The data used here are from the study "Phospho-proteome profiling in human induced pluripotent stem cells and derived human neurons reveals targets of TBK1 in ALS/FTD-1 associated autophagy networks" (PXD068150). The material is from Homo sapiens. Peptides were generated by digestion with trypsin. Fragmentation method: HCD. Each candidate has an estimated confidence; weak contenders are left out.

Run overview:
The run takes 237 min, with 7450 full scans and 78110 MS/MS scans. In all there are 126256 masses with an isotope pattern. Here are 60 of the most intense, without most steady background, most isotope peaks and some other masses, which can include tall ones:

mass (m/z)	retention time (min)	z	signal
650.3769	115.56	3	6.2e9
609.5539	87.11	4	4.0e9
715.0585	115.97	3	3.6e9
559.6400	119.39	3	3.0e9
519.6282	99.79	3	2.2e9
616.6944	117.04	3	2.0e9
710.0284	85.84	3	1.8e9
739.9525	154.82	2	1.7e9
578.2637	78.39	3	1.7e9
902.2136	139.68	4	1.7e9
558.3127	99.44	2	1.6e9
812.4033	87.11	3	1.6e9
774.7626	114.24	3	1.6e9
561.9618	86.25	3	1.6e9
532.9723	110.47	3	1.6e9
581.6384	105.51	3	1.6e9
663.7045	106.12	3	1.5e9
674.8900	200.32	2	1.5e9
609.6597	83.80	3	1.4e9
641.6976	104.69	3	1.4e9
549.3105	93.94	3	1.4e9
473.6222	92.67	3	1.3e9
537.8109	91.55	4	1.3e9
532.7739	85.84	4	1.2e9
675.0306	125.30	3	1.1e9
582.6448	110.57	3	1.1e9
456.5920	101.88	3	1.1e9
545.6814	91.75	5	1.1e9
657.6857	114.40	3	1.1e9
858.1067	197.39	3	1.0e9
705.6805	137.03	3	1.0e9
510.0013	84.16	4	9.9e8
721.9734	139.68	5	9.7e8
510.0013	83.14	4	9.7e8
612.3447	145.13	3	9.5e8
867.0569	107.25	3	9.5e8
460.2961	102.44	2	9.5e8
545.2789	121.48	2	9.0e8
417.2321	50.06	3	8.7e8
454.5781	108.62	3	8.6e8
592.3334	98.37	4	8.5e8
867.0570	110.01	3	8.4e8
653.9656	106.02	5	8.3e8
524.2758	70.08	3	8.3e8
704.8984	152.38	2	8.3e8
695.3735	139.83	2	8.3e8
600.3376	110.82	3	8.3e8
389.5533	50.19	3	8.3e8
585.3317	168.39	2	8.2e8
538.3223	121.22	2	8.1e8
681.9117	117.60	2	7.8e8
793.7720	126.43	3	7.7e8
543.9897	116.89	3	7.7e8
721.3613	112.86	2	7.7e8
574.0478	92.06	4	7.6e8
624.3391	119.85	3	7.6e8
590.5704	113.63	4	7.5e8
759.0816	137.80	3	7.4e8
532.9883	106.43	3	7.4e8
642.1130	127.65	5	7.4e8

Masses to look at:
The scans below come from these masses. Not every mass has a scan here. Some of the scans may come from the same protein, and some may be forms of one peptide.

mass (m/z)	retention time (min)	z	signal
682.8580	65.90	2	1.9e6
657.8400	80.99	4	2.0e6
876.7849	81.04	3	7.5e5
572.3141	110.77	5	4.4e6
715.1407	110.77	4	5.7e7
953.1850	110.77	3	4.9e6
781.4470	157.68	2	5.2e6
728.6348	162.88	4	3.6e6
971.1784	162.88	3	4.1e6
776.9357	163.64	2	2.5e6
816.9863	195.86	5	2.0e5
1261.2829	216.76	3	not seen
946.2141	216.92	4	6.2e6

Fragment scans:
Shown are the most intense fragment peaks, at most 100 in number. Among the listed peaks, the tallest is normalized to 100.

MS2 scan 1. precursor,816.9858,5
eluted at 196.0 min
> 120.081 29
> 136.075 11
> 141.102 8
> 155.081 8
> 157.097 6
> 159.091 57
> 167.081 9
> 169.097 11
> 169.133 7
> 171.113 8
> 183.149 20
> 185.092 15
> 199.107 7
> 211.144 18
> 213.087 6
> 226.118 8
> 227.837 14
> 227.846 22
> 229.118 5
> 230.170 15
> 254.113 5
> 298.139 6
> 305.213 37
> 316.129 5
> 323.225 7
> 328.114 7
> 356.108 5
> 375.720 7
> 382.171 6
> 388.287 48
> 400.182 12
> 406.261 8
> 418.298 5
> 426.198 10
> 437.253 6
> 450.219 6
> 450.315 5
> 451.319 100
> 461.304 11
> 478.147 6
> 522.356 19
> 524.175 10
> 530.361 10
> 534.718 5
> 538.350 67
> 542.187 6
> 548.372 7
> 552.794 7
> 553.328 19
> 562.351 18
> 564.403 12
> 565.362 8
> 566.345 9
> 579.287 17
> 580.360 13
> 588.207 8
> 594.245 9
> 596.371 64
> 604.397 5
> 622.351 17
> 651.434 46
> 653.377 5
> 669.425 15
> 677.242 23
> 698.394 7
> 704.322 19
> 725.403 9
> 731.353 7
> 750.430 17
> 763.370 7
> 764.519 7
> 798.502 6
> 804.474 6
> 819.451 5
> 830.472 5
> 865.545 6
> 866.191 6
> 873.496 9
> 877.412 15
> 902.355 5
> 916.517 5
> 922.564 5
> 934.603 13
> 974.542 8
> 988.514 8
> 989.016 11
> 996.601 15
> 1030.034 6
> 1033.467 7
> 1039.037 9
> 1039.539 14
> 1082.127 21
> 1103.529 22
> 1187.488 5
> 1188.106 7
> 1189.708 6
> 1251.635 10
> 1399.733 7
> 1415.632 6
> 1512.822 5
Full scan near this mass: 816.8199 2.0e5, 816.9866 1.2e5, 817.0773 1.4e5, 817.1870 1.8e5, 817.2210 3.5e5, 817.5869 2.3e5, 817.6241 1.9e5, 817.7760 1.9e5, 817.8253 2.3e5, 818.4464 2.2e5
Peptide: [TMTpro]-C[Carbamidomethyl]NPSNSS[Phospho]PSSAAC[Carbamidomethyl]APSC[Carbamidomethyl]AGDLPLPSNTPTFSIK[TMTpro] [55%] or [TMTpro]-C[Carbamidomethyl]NPSNS[Phospho]SPSSAAC[Carbamidomethyl]APSC[Carbamidomethyl]AGDLPLPSNTPTFSIK[TMTpro] [15%] or [TMTpro]-C[Carbamidomethyl]NPSNSSPSS[Phospho]AAC[Carbamidomethyl]APSC[Carbamidomethyl]AGDLPLPSNTPTFSIK[TMTpro] [5%]
Positional isomers that this scan does not fully resolve.
Protein: Denticleless protein homolog (DTL, Q9NZJ0), if the peptide is right
Ions assigned under the best match: y1 451.319, y3 651.434, tag ion 305.213, imm(F) 120.081, b2 579.287, y6 996.601, b5 877.412, y2 564.403, internal PSNT 400.182, internal PSC[Carbamidomethyl]AGD 588.207, y10(2+) 698.394, b4 763.370, b7-H3PO4 1033.467, y4 798.502, a1 437.253

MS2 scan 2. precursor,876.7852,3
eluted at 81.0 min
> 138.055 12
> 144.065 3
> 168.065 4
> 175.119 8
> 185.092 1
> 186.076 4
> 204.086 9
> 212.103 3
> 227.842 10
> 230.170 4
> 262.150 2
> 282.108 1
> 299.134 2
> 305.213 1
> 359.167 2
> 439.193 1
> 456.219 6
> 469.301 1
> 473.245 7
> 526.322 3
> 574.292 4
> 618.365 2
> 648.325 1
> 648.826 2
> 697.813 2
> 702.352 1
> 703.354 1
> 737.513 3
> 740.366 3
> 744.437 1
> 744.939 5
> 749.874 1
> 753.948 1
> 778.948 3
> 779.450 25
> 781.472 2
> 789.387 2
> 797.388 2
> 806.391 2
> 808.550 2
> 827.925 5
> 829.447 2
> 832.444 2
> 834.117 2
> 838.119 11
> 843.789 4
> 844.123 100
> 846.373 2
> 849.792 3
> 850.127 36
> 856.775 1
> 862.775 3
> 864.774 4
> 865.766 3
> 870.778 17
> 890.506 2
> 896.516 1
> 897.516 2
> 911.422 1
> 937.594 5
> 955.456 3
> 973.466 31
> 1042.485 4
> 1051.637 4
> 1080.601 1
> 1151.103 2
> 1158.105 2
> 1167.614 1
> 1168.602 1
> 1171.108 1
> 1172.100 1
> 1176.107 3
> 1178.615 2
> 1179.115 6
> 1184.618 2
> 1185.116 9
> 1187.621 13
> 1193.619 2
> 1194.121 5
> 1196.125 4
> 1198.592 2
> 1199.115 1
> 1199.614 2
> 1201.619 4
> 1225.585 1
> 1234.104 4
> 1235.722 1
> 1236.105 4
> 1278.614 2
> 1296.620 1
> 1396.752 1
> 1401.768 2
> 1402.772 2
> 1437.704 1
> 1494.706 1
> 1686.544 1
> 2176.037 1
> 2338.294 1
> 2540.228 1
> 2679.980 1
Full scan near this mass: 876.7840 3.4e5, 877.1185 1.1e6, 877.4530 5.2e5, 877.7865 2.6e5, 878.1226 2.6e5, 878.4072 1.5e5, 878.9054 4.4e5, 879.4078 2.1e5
Peptide: [TMTpro]-K[TMTpro]AENPSPRS[Phospho]PSSQTPNSR [99%]
Protein: Denticleless protein homolog (DTL, Q9NZJ0)
Ions assigned: parent-H3PO4(3+) 844.123, y9 973.466, b9-H3PO4(2+) 779.450, parent-H2O(3+) 870.778, y1 175.119, y4 473.245, b17-H3PO4(2+) isotope 1179.115, y4-NH3 456.219, b3 937.594, b8(2+) 744.939, b4 1051.637, y5 574.292, y10-H3PO4 1042.485, internal NP 212.103, y14-H3PO4(2+) 740.366, b4(2+) 526.322, y9-H2O 955.456, b1 737.513, b17-H3PO4(2+) 1178.615, b2 808.550, y2 262.150, y15-H3PO4(2+) 797.388, b6(2+) 618.365, y3-NH3 359.167, y15(2+) 846.373, y7 789.387, y11-H3PO4 1198.592, internal NPS 299.134, y12-H3PO4(2+) isotope 648.826, internal PS 185.092, b6 1235.722, y12-H3PO4(2+) 648.325, tag ion 305.213, b3(2+) 469.301, y6 702.352

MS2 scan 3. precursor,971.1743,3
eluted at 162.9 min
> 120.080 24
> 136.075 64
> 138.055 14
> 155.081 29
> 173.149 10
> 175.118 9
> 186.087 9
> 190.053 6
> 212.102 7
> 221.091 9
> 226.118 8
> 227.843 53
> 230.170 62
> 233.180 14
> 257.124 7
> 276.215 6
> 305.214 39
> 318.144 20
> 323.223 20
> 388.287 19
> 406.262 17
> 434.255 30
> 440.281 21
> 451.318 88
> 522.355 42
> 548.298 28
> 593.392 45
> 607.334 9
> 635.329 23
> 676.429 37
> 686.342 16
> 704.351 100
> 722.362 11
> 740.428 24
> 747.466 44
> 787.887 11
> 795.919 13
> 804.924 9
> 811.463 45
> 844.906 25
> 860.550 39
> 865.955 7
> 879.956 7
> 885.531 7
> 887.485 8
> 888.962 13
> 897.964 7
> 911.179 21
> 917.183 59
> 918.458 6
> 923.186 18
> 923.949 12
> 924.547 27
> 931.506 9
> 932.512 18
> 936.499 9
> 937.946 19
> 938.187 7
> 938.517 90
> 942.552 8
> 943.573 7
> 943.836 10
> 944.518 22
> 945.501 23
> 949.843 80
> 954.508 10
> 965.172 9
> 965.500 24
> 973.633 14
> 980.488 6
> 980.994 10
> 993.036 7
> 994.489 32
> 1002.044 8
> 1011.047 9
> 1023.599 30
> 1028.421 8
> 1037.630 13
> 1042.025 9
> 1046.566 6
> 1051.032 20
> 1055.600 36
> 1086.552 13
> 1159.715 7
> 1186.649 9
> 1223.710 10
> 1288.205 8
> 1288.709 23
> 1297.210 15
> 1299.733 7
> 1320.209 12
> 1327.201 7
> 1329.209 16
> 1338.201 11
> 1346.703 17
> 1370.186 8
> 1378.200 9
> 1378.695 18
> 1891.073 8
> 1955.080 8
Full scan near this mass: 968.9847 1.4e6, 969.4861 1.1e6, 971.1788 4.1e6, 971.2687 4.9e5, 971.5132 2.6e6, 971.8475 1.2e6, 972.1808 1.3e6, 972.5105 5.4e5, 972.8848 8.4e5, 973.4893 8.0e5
Peptide: [TMTpro]-ENSS[Phospho]PENK[TMTpro]NWLLAM[Oxidation]AAK[TMTpro] [98%]
Protein: Denticleless protein homolog (DTL, Q9NZJ0)
Ions assigned: b4-H3PO4 704.351, parent-H3PO4(3+) 938.517, y1 451.318, parent-CH4SO(3+) 949.843, y3 593.392, y5 811.463, y5-CH4SO 747.466, y2 522.355, tag ion 305.214, y6-CH4SO 860.550, y4-CH4SO 676.429, y13(2+) 1055.600, b11(2+) 994.489, y13-CH4SO(2+) 1023.599, b1 434.255, b2 548.298, y6 924.547, b9(2+) 844.906, y4 740.428, parent-NH3(3+) 965.500, b3 635.329, b11-H3PO4(2+) 945.501, b12(2+) 1051.032, b10(2+) 937.946, a1 406.262, y7-CH4SO 973.633, b10-H3PO4(2+) 888.962, b13(2+) 1086.552, b9-H3PO4(2+) 795.919, y7 1037.630, b8(2+) 787.887, y8 1223.710, a3 607.334, b12-H2O(2+) 1042.025, parent-H2O(3+) 965.172, b12-H3PO4(2+) 1002.044, y11(2+) 942.552, b6 1028.421, internal PENK[TMTpro]N 887.485, y10(2+) 885.531, y8-CH4SO 1159.715

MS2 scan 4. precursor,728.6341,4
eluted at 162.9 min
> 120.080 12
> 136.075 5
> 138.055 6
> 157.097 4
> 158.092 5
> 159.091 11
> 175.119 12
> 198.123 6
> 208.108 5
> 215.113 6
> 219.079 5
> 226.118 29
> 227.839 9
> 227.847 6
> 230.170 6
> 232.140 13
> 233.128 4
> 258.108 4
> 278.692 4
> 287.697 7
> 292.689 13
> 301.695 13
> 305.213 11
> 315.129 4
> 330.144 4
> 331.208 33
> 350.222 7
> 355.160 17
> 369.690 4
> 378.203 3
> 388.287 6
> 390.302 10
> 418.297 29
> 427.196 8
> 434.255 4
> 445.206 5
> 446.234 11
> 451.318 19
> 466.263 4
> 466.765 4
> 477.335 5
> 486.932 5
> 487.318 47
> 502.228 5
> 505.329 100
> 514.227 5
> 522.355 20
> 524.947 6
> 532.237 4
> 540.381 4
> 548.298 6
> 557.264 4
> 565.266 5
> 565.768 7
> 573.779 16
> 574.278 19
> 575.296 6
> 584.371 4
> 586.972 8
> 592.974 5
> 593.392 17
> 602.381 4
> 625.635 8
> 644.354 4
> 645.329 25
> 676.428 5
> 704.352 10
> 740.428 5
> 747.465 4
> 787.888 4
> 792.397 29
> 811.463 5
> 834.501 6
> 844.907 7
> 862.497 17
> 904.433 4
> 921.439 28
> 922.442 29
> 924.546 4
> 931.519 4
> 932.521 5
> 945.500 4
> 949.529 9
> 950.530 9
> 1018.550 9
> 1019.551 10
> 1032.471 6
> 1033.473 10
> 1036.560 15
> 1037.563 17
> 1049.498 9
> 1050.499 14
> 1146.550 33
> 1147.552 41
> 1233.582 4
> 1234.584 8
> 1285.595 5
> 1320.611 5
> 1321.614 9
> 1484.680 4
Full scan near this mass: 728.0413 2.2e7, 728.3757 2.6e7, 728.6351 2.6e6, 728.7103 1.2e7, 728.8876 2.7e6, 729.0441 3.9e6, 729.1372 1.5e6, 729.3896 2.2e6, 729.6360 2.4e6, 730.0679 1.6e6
The same neutral mass as scan 3, at another charge and at about the same time. Recurring here: scan 3's b8(2+), b9(2+), y1, y2, y3, y4, y5 and y6.
Peptide: [TMTpro]-ENSS[Phospho]PENK[TMTpro]NWLLAM[Oxidation]AAK[TMTpro] [75%] or [TMTpro]-ENS[Phospho]SPENK[TMTpro]NWLLAM[Oxidation]AAK[TMTpro] [25%]
Positional isomers that this scan does not fully resolve.
Protein: Denticleless protein homolog (DTL, Q9NZJ0)
Ions assigned under the best match: y2-NH3 505.329, y2 522.355, y1 451.318, b13-H3PO4(2+) 1037.563, y3 593.392, tag ion 305.213, imm(W) 159.091, b4-H3PO4 704.352, b9(2+) 844.907, b2 548.298, y4-CH4SO 676.428, y5 811.463, y4 740.428, b1 434.255, b8(2+) 787.888, y5-CH4SO 747.465, b11-H3PO4(2+) 945.500, y6 924.546
Likely co-fragmented peptide: [TMTpro]-LSPPYSSPQEFAQDVGR/3 at m/z 728.04, with y1 175.119, y2 232.140, y3 331.208, y4 446.234, b3 602.381, y6 645.329, y7 792.397, b5 862.497, y8 921.439, b6 949.529, b7 1036.560, y9 1049.498, y10 1146.550, y11 1233.582, y12 1320.611

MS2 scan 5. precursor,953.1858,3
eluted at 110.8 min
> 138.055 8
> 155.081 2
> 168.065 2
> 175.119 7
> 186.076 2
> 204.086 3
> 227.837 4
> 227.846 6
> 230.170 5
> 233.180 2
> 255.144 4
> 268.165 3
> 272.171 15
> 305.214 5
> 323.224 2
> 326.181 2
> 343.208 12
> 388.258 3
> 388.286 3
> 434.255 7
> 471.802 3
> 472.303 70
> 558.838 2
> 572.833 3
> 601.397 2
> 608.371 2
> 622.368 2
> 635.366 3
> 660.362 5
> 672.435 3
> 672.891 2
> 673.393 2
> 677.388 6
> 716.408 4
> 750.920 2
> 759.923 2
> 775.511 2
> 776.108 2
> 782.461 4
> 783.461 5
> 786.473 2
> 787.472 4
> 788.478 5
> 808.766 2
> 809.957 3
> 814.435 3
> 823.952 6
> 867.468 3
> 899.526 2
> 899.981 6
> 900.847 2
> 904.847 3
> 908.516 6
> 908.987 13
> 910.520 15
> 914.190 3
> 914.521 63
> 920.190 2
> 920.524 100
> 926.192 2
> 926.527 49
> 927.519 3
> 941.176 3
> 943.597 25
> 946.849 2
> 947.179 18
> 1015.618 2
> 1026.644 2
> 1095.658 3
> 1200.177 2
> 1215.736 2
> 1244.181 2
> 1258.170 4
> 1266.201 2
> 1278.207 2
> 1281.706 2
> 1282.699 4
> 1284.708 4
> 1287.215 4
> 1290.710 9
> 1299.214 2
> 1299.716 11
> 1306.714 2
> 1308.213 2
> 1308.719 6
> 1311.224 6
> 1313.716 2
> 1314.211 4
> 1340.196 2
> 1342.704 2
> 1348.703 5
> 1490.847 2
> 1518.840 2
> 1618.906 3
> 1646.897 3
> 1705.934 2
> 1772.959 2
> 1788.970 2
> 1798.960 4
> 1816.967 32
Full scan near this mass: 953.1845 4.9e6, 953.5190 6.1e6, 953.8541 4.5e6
Peptide: [TMTpro]-ESRPGLVTVTSSQST[Phospho]PAK[TMTpro]APR [99%]
Protein: Denticleless protein homolog (DTL, Q9NZJ0)
Ions assigned: parent-H3PO4(3+) 920.524, y6(2+) 472.303, b6-H2O 926.527, b15-H3PO4 1816.967, y6 943.597, parent-H2O(3+) 947.179, y2 272.171, b15-H3PO4(2+) 908.987, y3 343.208, y1 175.119, b1 434.255, b3 677.388, y15-H3PO4(2+) 908.516, b13(2+) 823.952, b3-NH3 660.362, tag ion 305.214, b18(2+) 1258.170, y2-NH3 255.144, b11(2+) 716.408, internal PGL 268.165, b5-NH3 814.435, b6-NH3 927.519, internal PAK[TMTpro]A 672.435, a13 1618.906, b14(2+) 867.468, b13 1646.897, b8(2+) 572.833, y4(2+) 388.258, y7-H3PO4 1026.644, internal PG 155.081, internal PAK[TMTpro] 601.397, y20(3+) 808.766, y4 775.511, b12(2+) 759.923, b9(2+) 622.368, b10(2+) isotope 673.393, a12 1490.847, b10(2+) 672.891, b12-H2O(2+) 750.920, b12 1518.840, y3-NH3 326.181

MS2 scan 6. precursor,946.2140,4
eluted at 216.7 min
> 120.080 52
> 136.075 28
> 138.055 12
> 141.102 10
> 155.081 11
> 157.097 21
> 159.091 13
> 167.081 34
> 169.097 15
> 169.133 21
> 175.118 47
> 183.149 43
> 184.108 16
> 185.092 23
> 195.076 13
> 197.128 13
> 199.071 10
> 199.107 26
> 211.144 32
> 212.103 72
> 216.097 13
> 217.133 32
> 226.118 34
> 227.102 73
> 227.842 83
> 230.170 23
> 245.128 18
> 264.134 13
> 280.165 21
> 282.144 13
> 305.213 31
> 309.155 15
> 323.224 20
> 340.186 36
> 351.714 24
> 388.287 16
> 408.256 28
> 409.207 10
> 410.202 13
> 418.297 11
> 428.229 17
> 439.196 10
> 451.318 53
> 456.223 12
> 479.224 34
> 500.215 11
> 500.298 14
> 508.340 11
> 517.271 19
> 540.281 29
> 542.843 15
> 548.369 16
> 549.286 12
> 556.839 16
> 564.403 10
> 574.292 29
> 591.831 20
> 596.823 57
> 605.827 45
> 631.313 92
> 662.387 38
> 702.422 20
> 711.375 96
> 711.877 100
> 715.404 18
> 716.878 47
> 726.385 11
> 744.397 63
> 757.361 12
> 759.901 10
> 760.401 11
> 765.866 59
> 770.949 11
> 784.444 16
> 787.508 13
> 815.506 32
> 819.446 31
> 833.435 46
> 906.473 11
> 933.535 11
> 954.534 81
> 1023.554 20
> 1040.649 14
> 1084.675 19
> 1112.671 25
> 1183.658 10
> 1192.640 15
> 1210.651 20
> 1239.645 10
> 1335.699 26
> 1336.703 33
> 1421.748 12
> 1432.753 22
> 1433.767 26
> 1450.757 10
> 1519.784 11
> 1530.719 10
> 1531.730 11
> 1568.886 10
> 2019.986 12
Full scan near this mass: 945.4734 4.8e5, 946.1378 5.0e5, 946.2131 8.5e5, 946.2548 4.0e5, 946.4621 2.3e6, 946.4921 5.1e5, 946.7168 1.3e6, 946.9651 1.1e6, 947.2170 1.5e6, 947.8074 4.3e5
Peptide: [TMTpro]-RATS[Phospho]LPSIPNPFPELC[Carbamidomethyl]SPPSQS[Phospho]PILGGPSSAR [70%] or [TMTpro]-RAT[Phospho]SLPSIPNPFPELC[Carbamidomethyl]SPPSQS[Phospho]PILGGPSSAR [25%]
Positional isomers that this scan does not fully resolve.
Protein: Growth factor receptor-bound protein 7 (GRB7, Q14451)
Ions assigned under the best match: b10(2+) isotope 711.877, b10(2+) 711.375, y7 631.313, y10 954.534, internal PE 227.102, internal PN 212.103, y8 744.397, y15(2+) 765.866, b8-H2O(2+) 596.823, imm(F) 120.080, y1 175.118, y15-H3PO4(2+) 716.878, b12(2+) 833.435, b8(2+) 605.827, internal LP-CO 183.149, b10-H3PO4(2+) 662.387, internal PEL 340.186, internal PS-H2O 167.081, y14-H3PO4 isotope 1336.703, internal PF-CO 217.133, internal LP 211.144, b5-H3PO4 815.506, tag ion 305.213, b7-H2O(2+) 540.281, y6 574.292, b5-H3PO4(2+) 408.256, y14-H3PO4 1335.699, internal PE-CO 199.107, y15-H3PO4 isotope 1433.767, b8-H3PO4 1112.671, b4-H3PO4(2+) 351.714, internal PS 185.092, y15-H3PO4 1432.753, internal PS-CO 157.097, b4-H3PO4 702.422, y11-H3PO4 1023.554, b8 1210.651, y5 517.271, internal PF 245.128, b12-H3PO4(2+) 784.444, internal PN-CO 184.108, b8-H3PO4(2+) 556.839, internal PNP 309.155, b8-H2O 1192.640, b7-H3PO4(2+) 500.298, internal SQ 216.097, internal PPSQ 410.202, internal SPP-H2O 264.134, internal SPP 282.144, internal PNPF 456.223, b7(2+) 549.286, b10 1421.748, y15 isotope 1531.730, y16-H3PO4(2+) 760.401, y8-H2O 726.385, y16-H3PO4 1519.784, internal PELC[Carbamidomethyl] 500.215, internal GP 155.081, b11(2+) 759.901, y15 1530.719

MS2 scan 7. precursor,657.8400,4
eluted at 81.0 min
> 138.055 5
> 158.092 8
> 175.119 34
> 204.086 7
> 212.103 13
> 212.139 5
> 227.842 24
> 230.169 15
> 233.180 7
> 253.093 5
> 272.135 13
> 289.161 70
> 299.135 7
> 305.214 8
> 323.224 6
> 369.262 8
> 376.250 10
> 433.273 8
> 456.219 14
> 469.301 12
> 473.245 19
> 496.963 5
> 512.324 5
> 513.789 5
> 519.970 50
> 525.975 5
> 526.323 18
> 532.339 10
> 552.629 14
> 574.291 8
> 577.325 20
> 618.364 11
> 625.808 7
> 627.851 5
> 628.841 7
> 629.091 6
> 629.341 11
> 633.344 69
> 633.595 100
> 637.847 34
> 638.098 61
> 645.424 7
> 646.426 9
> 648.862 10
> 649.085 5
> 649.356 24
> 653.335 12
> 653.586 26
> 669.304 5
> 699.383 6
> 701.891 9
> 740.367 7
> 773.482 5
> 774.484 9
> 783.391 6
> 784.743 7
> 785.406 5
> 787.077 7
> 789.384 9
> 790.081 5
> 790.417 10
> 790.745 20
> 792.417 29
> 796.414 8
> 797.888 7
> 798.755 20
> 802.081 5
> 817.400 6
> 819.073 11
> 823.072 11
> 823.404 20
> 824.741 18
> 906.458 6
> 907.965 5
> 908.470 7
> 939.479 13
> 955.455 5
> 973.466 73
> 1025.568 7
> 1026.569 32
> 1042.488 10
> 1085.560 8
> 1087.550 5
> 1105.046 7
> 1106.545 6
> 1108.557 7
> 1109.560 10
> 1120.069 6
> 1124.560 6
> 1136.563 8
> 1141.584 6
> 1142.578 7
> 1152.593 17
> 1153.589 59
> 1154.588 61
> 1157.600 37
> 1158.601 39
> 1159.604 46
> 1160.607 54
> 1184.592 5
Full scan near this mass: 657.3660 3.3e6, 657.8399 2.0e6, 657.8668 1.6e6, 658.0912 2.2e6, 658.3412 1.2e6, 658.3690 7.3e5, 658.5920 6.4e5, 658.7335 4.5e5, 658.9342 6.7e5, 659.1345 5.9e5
Same neutral mass as scan 2, at another charge and at about the same time. Shared peaks include that scan's b3(2+), b4(2+), b6(2+), y1, y4, y5, y7 and y9.
Peptide: [TMTpro]-K[TMTpro]AENPSPRS[Phospho]PSSQTPNSR [95%]
Protein: Denticleless protein homolog (DTL, Q9NZJ0)
Ions assigned: parent-H3PO4(4+) isotope 633.595, y9 973.466, parent-H3PO4(4+) 633.344, y1 175.119, parent-NH3(4+) 653.586, y4 473.245, b4(2+) 526.323, b9(3+) 552.629, y4-NH3 456.219, b3(2+) 469.301, parent-H2O(4+) 653.335, b6(2+) 618.364, y10-H3PO4 1042.488, y7 789.384, y5 574.291, y1-NH3 158.092, b1(2+) 369.262, tag ion 305.214, y14-H3PO4(2+) 740.367, internal NPS 299.135, y9-H2O 955.455, b8(3+) 496.963
Likely co-fragmented peptide: [TMTpro]-AGVLAGHDNR/2 at m/z 657.36, with y2 289.161, b2 433.273, b3 532.339, b4 645.424, y6 669.304, b6 773.482, b8 1025.568

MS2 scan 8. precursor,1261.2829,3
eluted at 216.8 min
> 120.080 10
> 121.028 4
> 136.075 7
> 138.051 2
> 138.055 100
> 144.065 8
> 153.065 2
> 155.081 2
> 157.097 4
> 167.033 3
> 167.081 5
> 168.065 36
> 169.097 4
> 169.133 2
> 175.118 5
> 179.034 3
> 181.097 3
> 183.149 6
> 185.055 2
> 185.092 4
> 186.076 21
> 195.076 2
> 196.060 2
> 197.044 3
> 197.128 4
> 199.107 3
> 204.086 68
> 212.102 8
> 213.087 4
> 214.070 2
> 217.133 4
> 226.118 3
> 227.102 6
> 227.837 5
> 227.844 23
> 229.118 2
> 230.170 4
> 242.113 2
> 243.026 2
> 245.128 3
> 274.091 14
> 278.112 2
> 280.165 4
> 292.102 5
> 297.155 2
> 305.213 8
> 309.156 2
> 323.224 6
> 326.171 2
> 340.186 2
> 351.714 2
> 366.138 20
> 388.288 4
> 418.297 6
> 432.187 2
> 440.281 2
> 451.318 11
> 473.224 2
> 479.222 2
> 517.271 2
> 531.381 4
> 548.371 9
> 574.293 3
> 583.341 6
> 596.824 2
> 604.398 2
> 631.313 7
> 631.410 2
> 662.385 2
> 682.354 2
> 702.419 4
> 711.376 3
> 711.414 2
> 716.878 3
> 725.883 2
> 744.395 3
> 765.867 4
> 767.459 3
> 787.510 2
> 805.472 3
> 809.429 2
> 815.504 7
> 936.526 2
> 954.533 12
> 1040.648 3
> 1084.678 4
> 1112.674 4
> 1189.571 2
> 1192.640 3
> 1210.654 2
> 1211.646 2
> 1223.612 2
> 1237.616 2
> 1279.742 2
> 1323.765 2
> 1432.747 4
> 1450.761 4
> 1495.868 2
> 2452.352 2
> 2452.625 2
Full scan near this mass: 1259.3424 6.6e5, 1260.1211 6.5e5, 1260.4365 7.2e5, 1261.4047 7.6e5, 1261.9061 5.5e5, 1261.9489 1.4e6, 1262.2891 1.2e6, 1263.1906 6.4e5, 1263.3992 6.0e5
Peptide: [TMTpro]-RATS[Phospho]LPSIPNPFPELC[Carbamidomethyl]SPPSQS[Phospho]PILGGPSSAR [50%] or [TMTpro]-RAT[Phospho]SLPSIPNPFPELC[Carbamidomethyl]SPPSQS[Phospho]PILGGPSSAR [20%] or [TMTpro]-RATS[Phospho]LPSIPNPFPELC[Carbamidomethyl]S[Phospho]PPSQSPILGGPSSAR [10%] or [TMTpro]-RATS[Phospho]LPSIPNPFPELC[Carbamidomethyl]SPPS[Phospho]QSPILGGPSSAR [5%]
Positional isomers that this scan does not fully resolve.
Protein: Growth factor receptor-bound protein 7 (GRB7, Q14451), if the peptide is right
Ions assigned under the best match: y10 954.533, imm(F) 120.080, tag ion 305.213, b5-H3PO4 815.504, y7 631.313, y1 175.118, y15(2+) 765.867, b8-H3PO4 1112.674, y15-H3PO4 1432.747, b4-H3PO4 702.419, y6 574.293, b10(2+) 711.376, y15-H3PO4(2+) 716.878, y8 744.395, b8-H2O 1192.640, b19(2+) 1223.612, b8-H2O(2+) 596.824, b10-H3PO4 1323.765, b10-H3PO4(2+) 662.385, b8 1210.654, y5 517.271, y10-H2O 936.526, y24-H3PO4(2+) 1237.616, b4-H3PO4(2+) 351.714

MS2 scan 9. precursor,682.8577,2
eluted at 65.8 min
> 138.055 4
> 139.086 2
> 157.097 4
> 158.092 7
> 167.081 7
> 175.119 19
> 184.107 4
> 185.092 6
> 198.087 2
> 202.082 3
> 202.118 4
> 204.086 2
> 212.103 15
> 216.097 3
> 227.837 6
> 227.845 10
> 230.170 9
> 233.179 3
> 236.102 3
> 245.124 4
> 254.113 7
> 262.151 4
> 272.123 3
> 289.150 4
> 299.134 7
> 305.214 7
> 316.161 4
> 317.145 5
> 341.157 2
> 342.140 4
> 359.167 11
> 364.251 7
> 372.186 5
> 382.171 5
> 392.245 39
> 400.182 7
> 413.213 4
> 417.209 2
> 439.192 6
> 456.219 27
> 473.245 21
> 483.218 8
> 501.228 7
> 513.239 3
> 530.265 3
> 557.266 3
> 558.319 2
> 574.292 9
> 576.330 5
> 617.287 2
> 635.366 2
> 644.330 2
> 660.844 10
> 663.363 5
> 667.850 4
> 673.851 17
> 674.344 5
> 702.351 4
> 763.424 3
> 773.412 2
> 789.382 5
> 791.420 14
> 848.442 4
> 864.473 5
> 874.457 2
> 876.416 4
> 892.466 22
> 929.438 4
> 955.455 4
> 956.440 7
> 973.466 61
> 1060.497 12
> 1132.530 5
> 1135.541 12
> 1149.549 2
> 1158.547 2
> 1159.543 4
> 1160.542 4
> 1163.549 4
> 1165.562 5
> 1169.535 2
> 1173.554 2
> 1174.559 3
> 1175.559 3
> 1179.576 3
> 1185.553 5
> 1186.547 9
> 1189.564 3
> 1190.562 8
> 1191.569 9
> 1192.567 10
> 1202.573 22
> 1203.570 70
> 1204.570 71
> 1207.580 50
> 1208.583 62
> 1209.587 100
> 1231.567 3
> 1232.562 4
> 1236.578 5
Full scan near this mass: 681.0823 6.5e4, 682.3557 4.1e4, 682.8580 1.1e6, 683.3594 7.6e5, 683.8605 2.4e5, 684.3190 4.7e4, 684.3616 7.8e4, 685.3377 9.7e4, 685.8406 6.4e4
Compared with scan 7, the neutral mass is about 1263.63 Da lighter. The peaks in common include scan 7's y1, y4, y5, y7 and y9.
Peptide: [TMTpro]-SPSSQTPNSR [99%]
Protein: Denticleless protein homolog (DTL, Q9NZJ0)
Ions assigned: y9 973.466, b1 392.245, y4-NH3 456.219, b6 892.466, y4 473.245, y1 175.119, parent-H2O(2+) 673.851, b5 791.420, y3-NH3 359.167, y5 574.292, a1 364.251, internal PNS 299.134, tag ion 305.214, internal PSSQT 501.228, internal PSSQ 400.182, y1-NH3 158.092, internal PSS-H2O 254.113, y9-NH3 956.440, b3 576.330, b4 663.363, internal SQT 317.145, parent-NH3(2+) 674.344, a6 864.473, y7 789.382, y9-H2O 955.455, y2 262.151, y8 876.416, y2-NH3 245.124, y6 702.351, a5 763.424, internal PSS 272.123, y5-NH3 557.266, b5-H2O 773.412, b6-H2O 874.457, a4 635.366, b3-H2O 558.319

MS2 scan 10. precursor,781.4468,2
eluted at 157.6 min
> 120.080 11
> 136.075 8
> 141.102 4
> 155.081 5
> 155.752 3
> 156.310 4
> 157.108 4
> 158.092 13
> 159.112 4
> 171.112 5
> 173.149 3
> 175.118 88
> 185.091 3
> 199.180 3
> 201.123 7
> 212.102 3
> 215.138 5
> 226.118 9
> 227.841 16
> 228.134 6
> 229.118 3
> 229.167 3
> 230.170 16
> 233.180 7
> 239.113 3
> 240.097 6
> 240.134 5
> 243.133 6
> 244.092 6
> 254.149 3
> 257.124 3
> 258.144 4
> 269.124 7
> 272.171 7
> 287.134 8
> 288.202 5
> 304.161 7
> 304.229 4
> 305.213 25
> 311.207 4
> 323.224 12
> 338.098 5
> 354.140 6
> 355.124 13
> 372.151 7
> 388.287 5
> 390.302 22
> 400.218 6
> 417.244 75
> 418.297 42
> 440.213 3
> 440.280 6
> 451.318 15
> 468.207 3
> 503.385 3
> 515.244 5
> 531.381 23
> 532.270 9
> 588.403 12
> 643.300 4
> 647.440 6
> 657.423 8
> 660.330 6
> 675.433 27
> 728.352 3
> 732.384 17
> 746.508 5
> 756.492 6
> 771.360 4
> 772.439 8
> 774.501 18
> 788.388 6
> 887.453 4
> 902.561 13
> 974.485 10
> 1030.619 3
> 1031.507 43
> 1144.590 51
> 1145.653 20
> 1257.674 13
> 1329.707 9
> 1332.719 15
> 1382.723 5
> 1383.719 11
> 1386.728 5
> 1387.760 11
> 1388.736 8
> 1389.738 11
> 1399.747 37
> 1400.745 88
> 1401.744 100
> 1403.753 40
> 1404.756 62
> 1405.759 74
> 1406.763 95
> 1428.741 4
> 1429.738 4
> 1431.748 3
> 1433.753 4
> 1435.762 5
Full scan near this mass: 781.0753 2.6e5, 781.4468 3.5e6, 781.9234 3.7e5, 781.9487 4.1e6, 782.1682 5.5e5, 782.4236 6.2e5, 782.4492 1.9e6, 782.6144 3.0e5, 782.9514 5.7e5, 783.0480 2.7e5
Peptide: [TMTpro]-LLGSVQQDLER [99%]
Protein: Pre-B-cell leukemia transcription factor-interacting protein 1 (PBXIP1, Q96AQ6)
Ions assigned: y1 175.118, y3 417.244, y10 1144.590, y9 1031.507, b1 418.297, b4 675.433, tag ion 305.213, b2 531.381, a1 390.302, b8 1145.653, b5 774.501, y1-NH3 158.092, b6 902.561, b3 588.403, b10 1387.760, y8 974.485, y4 532.270, b4-H2O 657.423, parent-H2O(2+) 772.439, y2-NH3 287.134, y2 304.161, internal QQD 372.151, y3-NH3 400.218, y6 788.388, b5-H2O 756.492, a4 647.440, y5 660.330, y4-NH3 515.244, internal LGS-H2O 240.134, a5 746.508, y7 887.453, y5-NH3 643.300, internal LGS 258.144, y6-NH3 771.360, y1-H2O 157.108, a2 503.385, b7 1030.619

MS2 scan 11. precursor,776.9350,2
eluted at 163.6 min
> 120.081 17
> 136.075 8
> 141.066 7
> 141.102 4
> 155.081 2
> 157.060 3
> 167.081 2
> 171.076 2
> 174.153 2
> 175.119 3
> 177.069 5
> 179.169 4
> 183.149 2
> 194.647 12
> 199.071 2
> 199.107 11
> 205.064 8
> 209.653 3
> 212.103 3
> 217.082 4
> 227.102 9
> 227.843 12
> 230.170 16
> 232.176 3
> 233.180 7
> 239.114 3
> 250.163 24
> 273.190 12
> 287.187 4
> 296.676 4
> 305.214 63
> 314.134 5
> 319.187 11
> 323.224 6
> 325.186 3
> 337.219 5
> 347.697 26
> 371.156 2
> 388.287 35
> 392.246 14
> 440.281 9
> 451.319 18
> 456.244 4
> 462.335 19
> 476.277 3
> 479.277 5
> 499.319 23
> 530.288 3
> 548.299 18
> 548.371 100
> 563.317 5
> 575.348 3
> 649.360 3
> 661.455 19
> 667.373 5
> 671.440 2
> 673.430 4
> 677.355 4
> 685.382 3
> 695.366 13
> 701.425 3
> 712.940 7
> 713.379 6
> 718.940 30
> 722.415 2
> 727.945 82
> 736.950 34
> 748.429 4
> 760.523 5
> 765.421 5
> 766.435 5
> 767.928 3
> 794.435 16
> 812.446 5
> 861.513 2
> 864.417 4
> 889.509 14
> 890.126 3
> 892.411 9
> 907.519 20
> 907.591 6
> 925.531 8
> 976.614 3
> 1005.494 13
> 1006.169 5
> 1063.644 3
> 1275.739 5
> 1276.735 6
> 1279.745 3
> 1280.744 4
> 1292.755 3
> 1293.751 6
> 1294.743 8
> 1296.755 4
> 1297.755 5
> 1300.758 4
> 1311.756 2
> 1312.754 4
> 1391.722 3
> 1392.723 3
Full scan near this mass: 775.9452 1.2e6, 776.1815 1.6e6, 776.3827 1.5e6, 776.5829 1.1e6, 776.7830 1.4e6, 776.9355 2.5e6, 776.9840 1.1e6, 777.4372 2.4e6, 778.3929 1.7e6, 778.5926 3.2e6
Peptide: [TMTpro]-SSS[Phospho]FVLPK[TMTpro] [99%]
Protein: Ras and Rab interactor 2 (RIN2, Q8WYP3)
Ions assigned: y2 548.371, parent-H3PO4(2+) 727.945, tag ion 305.214, b6-H3PO4 907.519, y3 661.455, y1 451.319, b3-H3PO4 548.299, imm(F) 120.081, b5-H3PO4 794.435, b1 392.246, b4-H3PO4 695.366, b6 1005.494, b5 892.411, y5 907.591, y4 760.523, b2 479.277, a5 864.417, parent-H2O(2+) 767.928, y7-H3PO4 1063.644, y6-H3PO4 976.614

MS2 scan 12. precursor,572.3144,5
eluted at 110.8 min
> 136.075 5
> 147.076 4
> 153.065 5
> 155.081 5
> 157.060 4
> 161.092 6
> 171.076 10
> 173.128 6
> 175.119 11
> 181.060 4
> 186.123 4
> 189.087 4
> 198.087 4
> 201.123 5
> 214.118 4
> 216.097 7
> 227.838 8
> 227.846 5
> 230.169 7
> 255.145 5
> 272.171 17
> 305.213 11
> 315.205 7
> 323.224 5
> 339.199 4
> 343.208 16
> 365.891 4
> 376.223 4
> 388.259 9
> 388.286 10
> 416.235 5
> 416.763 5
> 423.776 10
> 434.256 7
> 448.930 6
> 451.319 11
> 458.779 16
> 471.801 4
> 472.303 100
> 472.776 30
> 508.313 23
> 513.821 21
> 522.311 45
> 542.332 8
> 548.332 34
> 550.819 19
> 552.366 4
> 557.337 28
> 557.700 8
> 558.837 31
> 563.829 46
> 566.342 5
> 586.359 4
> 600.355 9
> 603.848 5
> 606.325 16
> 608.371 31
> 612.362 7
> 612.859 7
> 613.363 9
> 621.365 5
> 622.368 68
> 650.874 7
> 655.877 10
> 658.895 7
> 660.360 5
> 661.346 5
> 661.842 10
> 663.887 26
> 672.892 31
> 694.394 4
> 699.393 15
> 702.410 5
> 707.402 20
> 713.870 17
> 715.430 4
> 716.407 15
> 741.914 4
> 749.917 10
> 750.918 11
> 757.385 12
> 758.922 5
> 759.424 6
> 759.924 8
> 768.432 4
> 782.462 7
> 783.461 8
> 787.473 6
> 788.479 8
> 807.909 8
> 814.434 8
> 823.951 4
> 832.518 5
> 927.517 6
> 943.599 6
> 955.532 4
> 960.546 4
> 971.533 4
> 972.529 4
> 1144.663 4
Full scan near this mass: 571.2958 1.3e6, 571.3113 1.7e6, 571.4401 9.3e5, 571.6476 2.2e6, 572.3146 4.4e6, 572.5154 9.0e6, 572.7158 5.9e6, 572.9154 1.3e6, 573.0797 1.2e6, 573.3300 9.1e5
The same neutral mass as scan 5, in a different charge state and at about the same time. Shared peaks include that scan's b12(2+), b13(2+), y1, y2, y3, y4(2+), y6 and y6(2+).
Peptide: [TMTpro]-ESRPGLVTVTSSQST[Phospho]PAK[TMTpro]APR [95%]
Protein: Denticleless protein homolog (DTL, Q9NZJ0)
Ions assigned: y6(2+) 472.303, b9(2+) 622.368, b8-H2O(2+) 563.829, b7(2+) 522.311, b10(2+) 672.892, b6(2+) 472.776, y8-H3PO4(2+) 557.337, b10-H2O(2+) 663.887, y7-H3PO4(2+) 513.821, b11-H2O(2+) 707.402, y2 272.171, y10(2+) 713.870, y3 343.208, y8(2+) 606.325, b11(2+) 716.407, y11(2+) 757.385, b12-H2O(2+) 750.918, y1 175.119, tag ion 305.213, internal TS-H2O 171.076, y9-NH3(2+) 661.842, y5(2+) 423.776, y4(2+) 388.259, b9-H2O(2+) 613.363, y12(2+) 807.909, b12(2+) 759.924, b5-NH3 814.434, internal SQ 216.097, b1 434.256, y6(3+) 315.205, y6 943.599, internal VT-CO 173.128, internal TS-CO 161.092, y12-H3PO4(2+) isotope 759.424, b6-NH3 927.517, y2-NH3 255.145, internal PG 155.081, b5(2+) 416.235, y9-H3PO4(2+) 621.365, internal VT 201.123, y9-H2O(2+) 661.346, b3-NH3 660.360, y12-H3PO4(2+) 758.922, internal TS 189.087, b3(2+) 339.199, internal SQ-H2O 198.087, b8 1144.663, b13(2+) 823.951

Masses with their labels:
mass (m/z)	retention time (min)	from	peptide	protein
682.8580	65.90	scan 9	[TMTpro]-SPSSQTPNSR	DTL
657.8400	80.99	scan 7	[TMTpro]-K[TMTpro]AENPSPRS[Phospho]PSSQTPNSR	DTL
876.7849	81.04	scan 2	[TMTpro]-K[TMTpro]AENPSPRS[Phospho]PSSQTPNSR	DTL
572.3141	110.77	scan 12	[TMTpro]-ESRPGLVTVTSSQST[Phospho]PAK[TMTpro]APR	DTL
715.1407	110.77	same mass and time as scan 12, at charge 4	[TMTpro]-ESRPGLVTVTSSQST[Phospho]PAK[TMTpro]APR	DTL
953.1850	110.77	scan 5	[TMTpro]-ESRPGLVTVTSSQST[Phospho]PAK[TMTpro]APR	DTL
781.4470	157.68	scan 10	[TMTpro]-LLGSVQQDLER	PBXIP1
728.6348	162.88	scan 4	[TMTpro]-ENSS[Phospho]PENK[TMTpro]NWLLAM[Oxidation]AAK[TMTpro] (site uncertain)	DTL
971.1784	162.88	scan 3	[TMTpro]-ENSS[Phospho]PENK[TMTpro]NWLLAM[Oxidation]AAK[TMTpro]	DTL
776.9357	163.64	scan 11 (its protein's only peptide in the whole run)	[TMTpro]-SSS[Phospho]FVLPK[TMTpro]	RIN2 (rests on one peptide)
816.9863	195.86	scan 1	[TMTpro]-C[Carbamidomethyl]NPSNSS[Phospho]PSSAAC[Carbamidomethyl]APSC[Carbamidomethyl]AGDLPLPSNTPTFSIK[TMTpro] (uncertain)	DTL, if the peptide is right
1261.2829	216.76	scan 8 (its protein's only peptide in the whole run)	[TMTpro]-RATS[Phospho]LPSIPNPFPELC[Carbamidomethyl]SPPSQS[Phospho]PILGGPSSAR (only a guess)	GRB7, if the peptide is right (rests on one peptide)
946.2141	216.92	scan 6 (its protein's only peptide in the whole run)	[TMTpro]-RATS[Phospho]LPSIPNPFPELC[Carbamidomethyl]SPPSQS[Phospho]PILGGPSSAR (site uncertain)	GRB7 (rests on one peptide)

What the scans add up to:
- Scans 2, 3, 4, 5, 7, 9 and 12: 4 peptides of Denticleless protein homolog (DTL, Q9NZJ0). These scans cover residues 415-435, 653-669 and 671-688 of its 730 residues. Scan 1 may belong here too.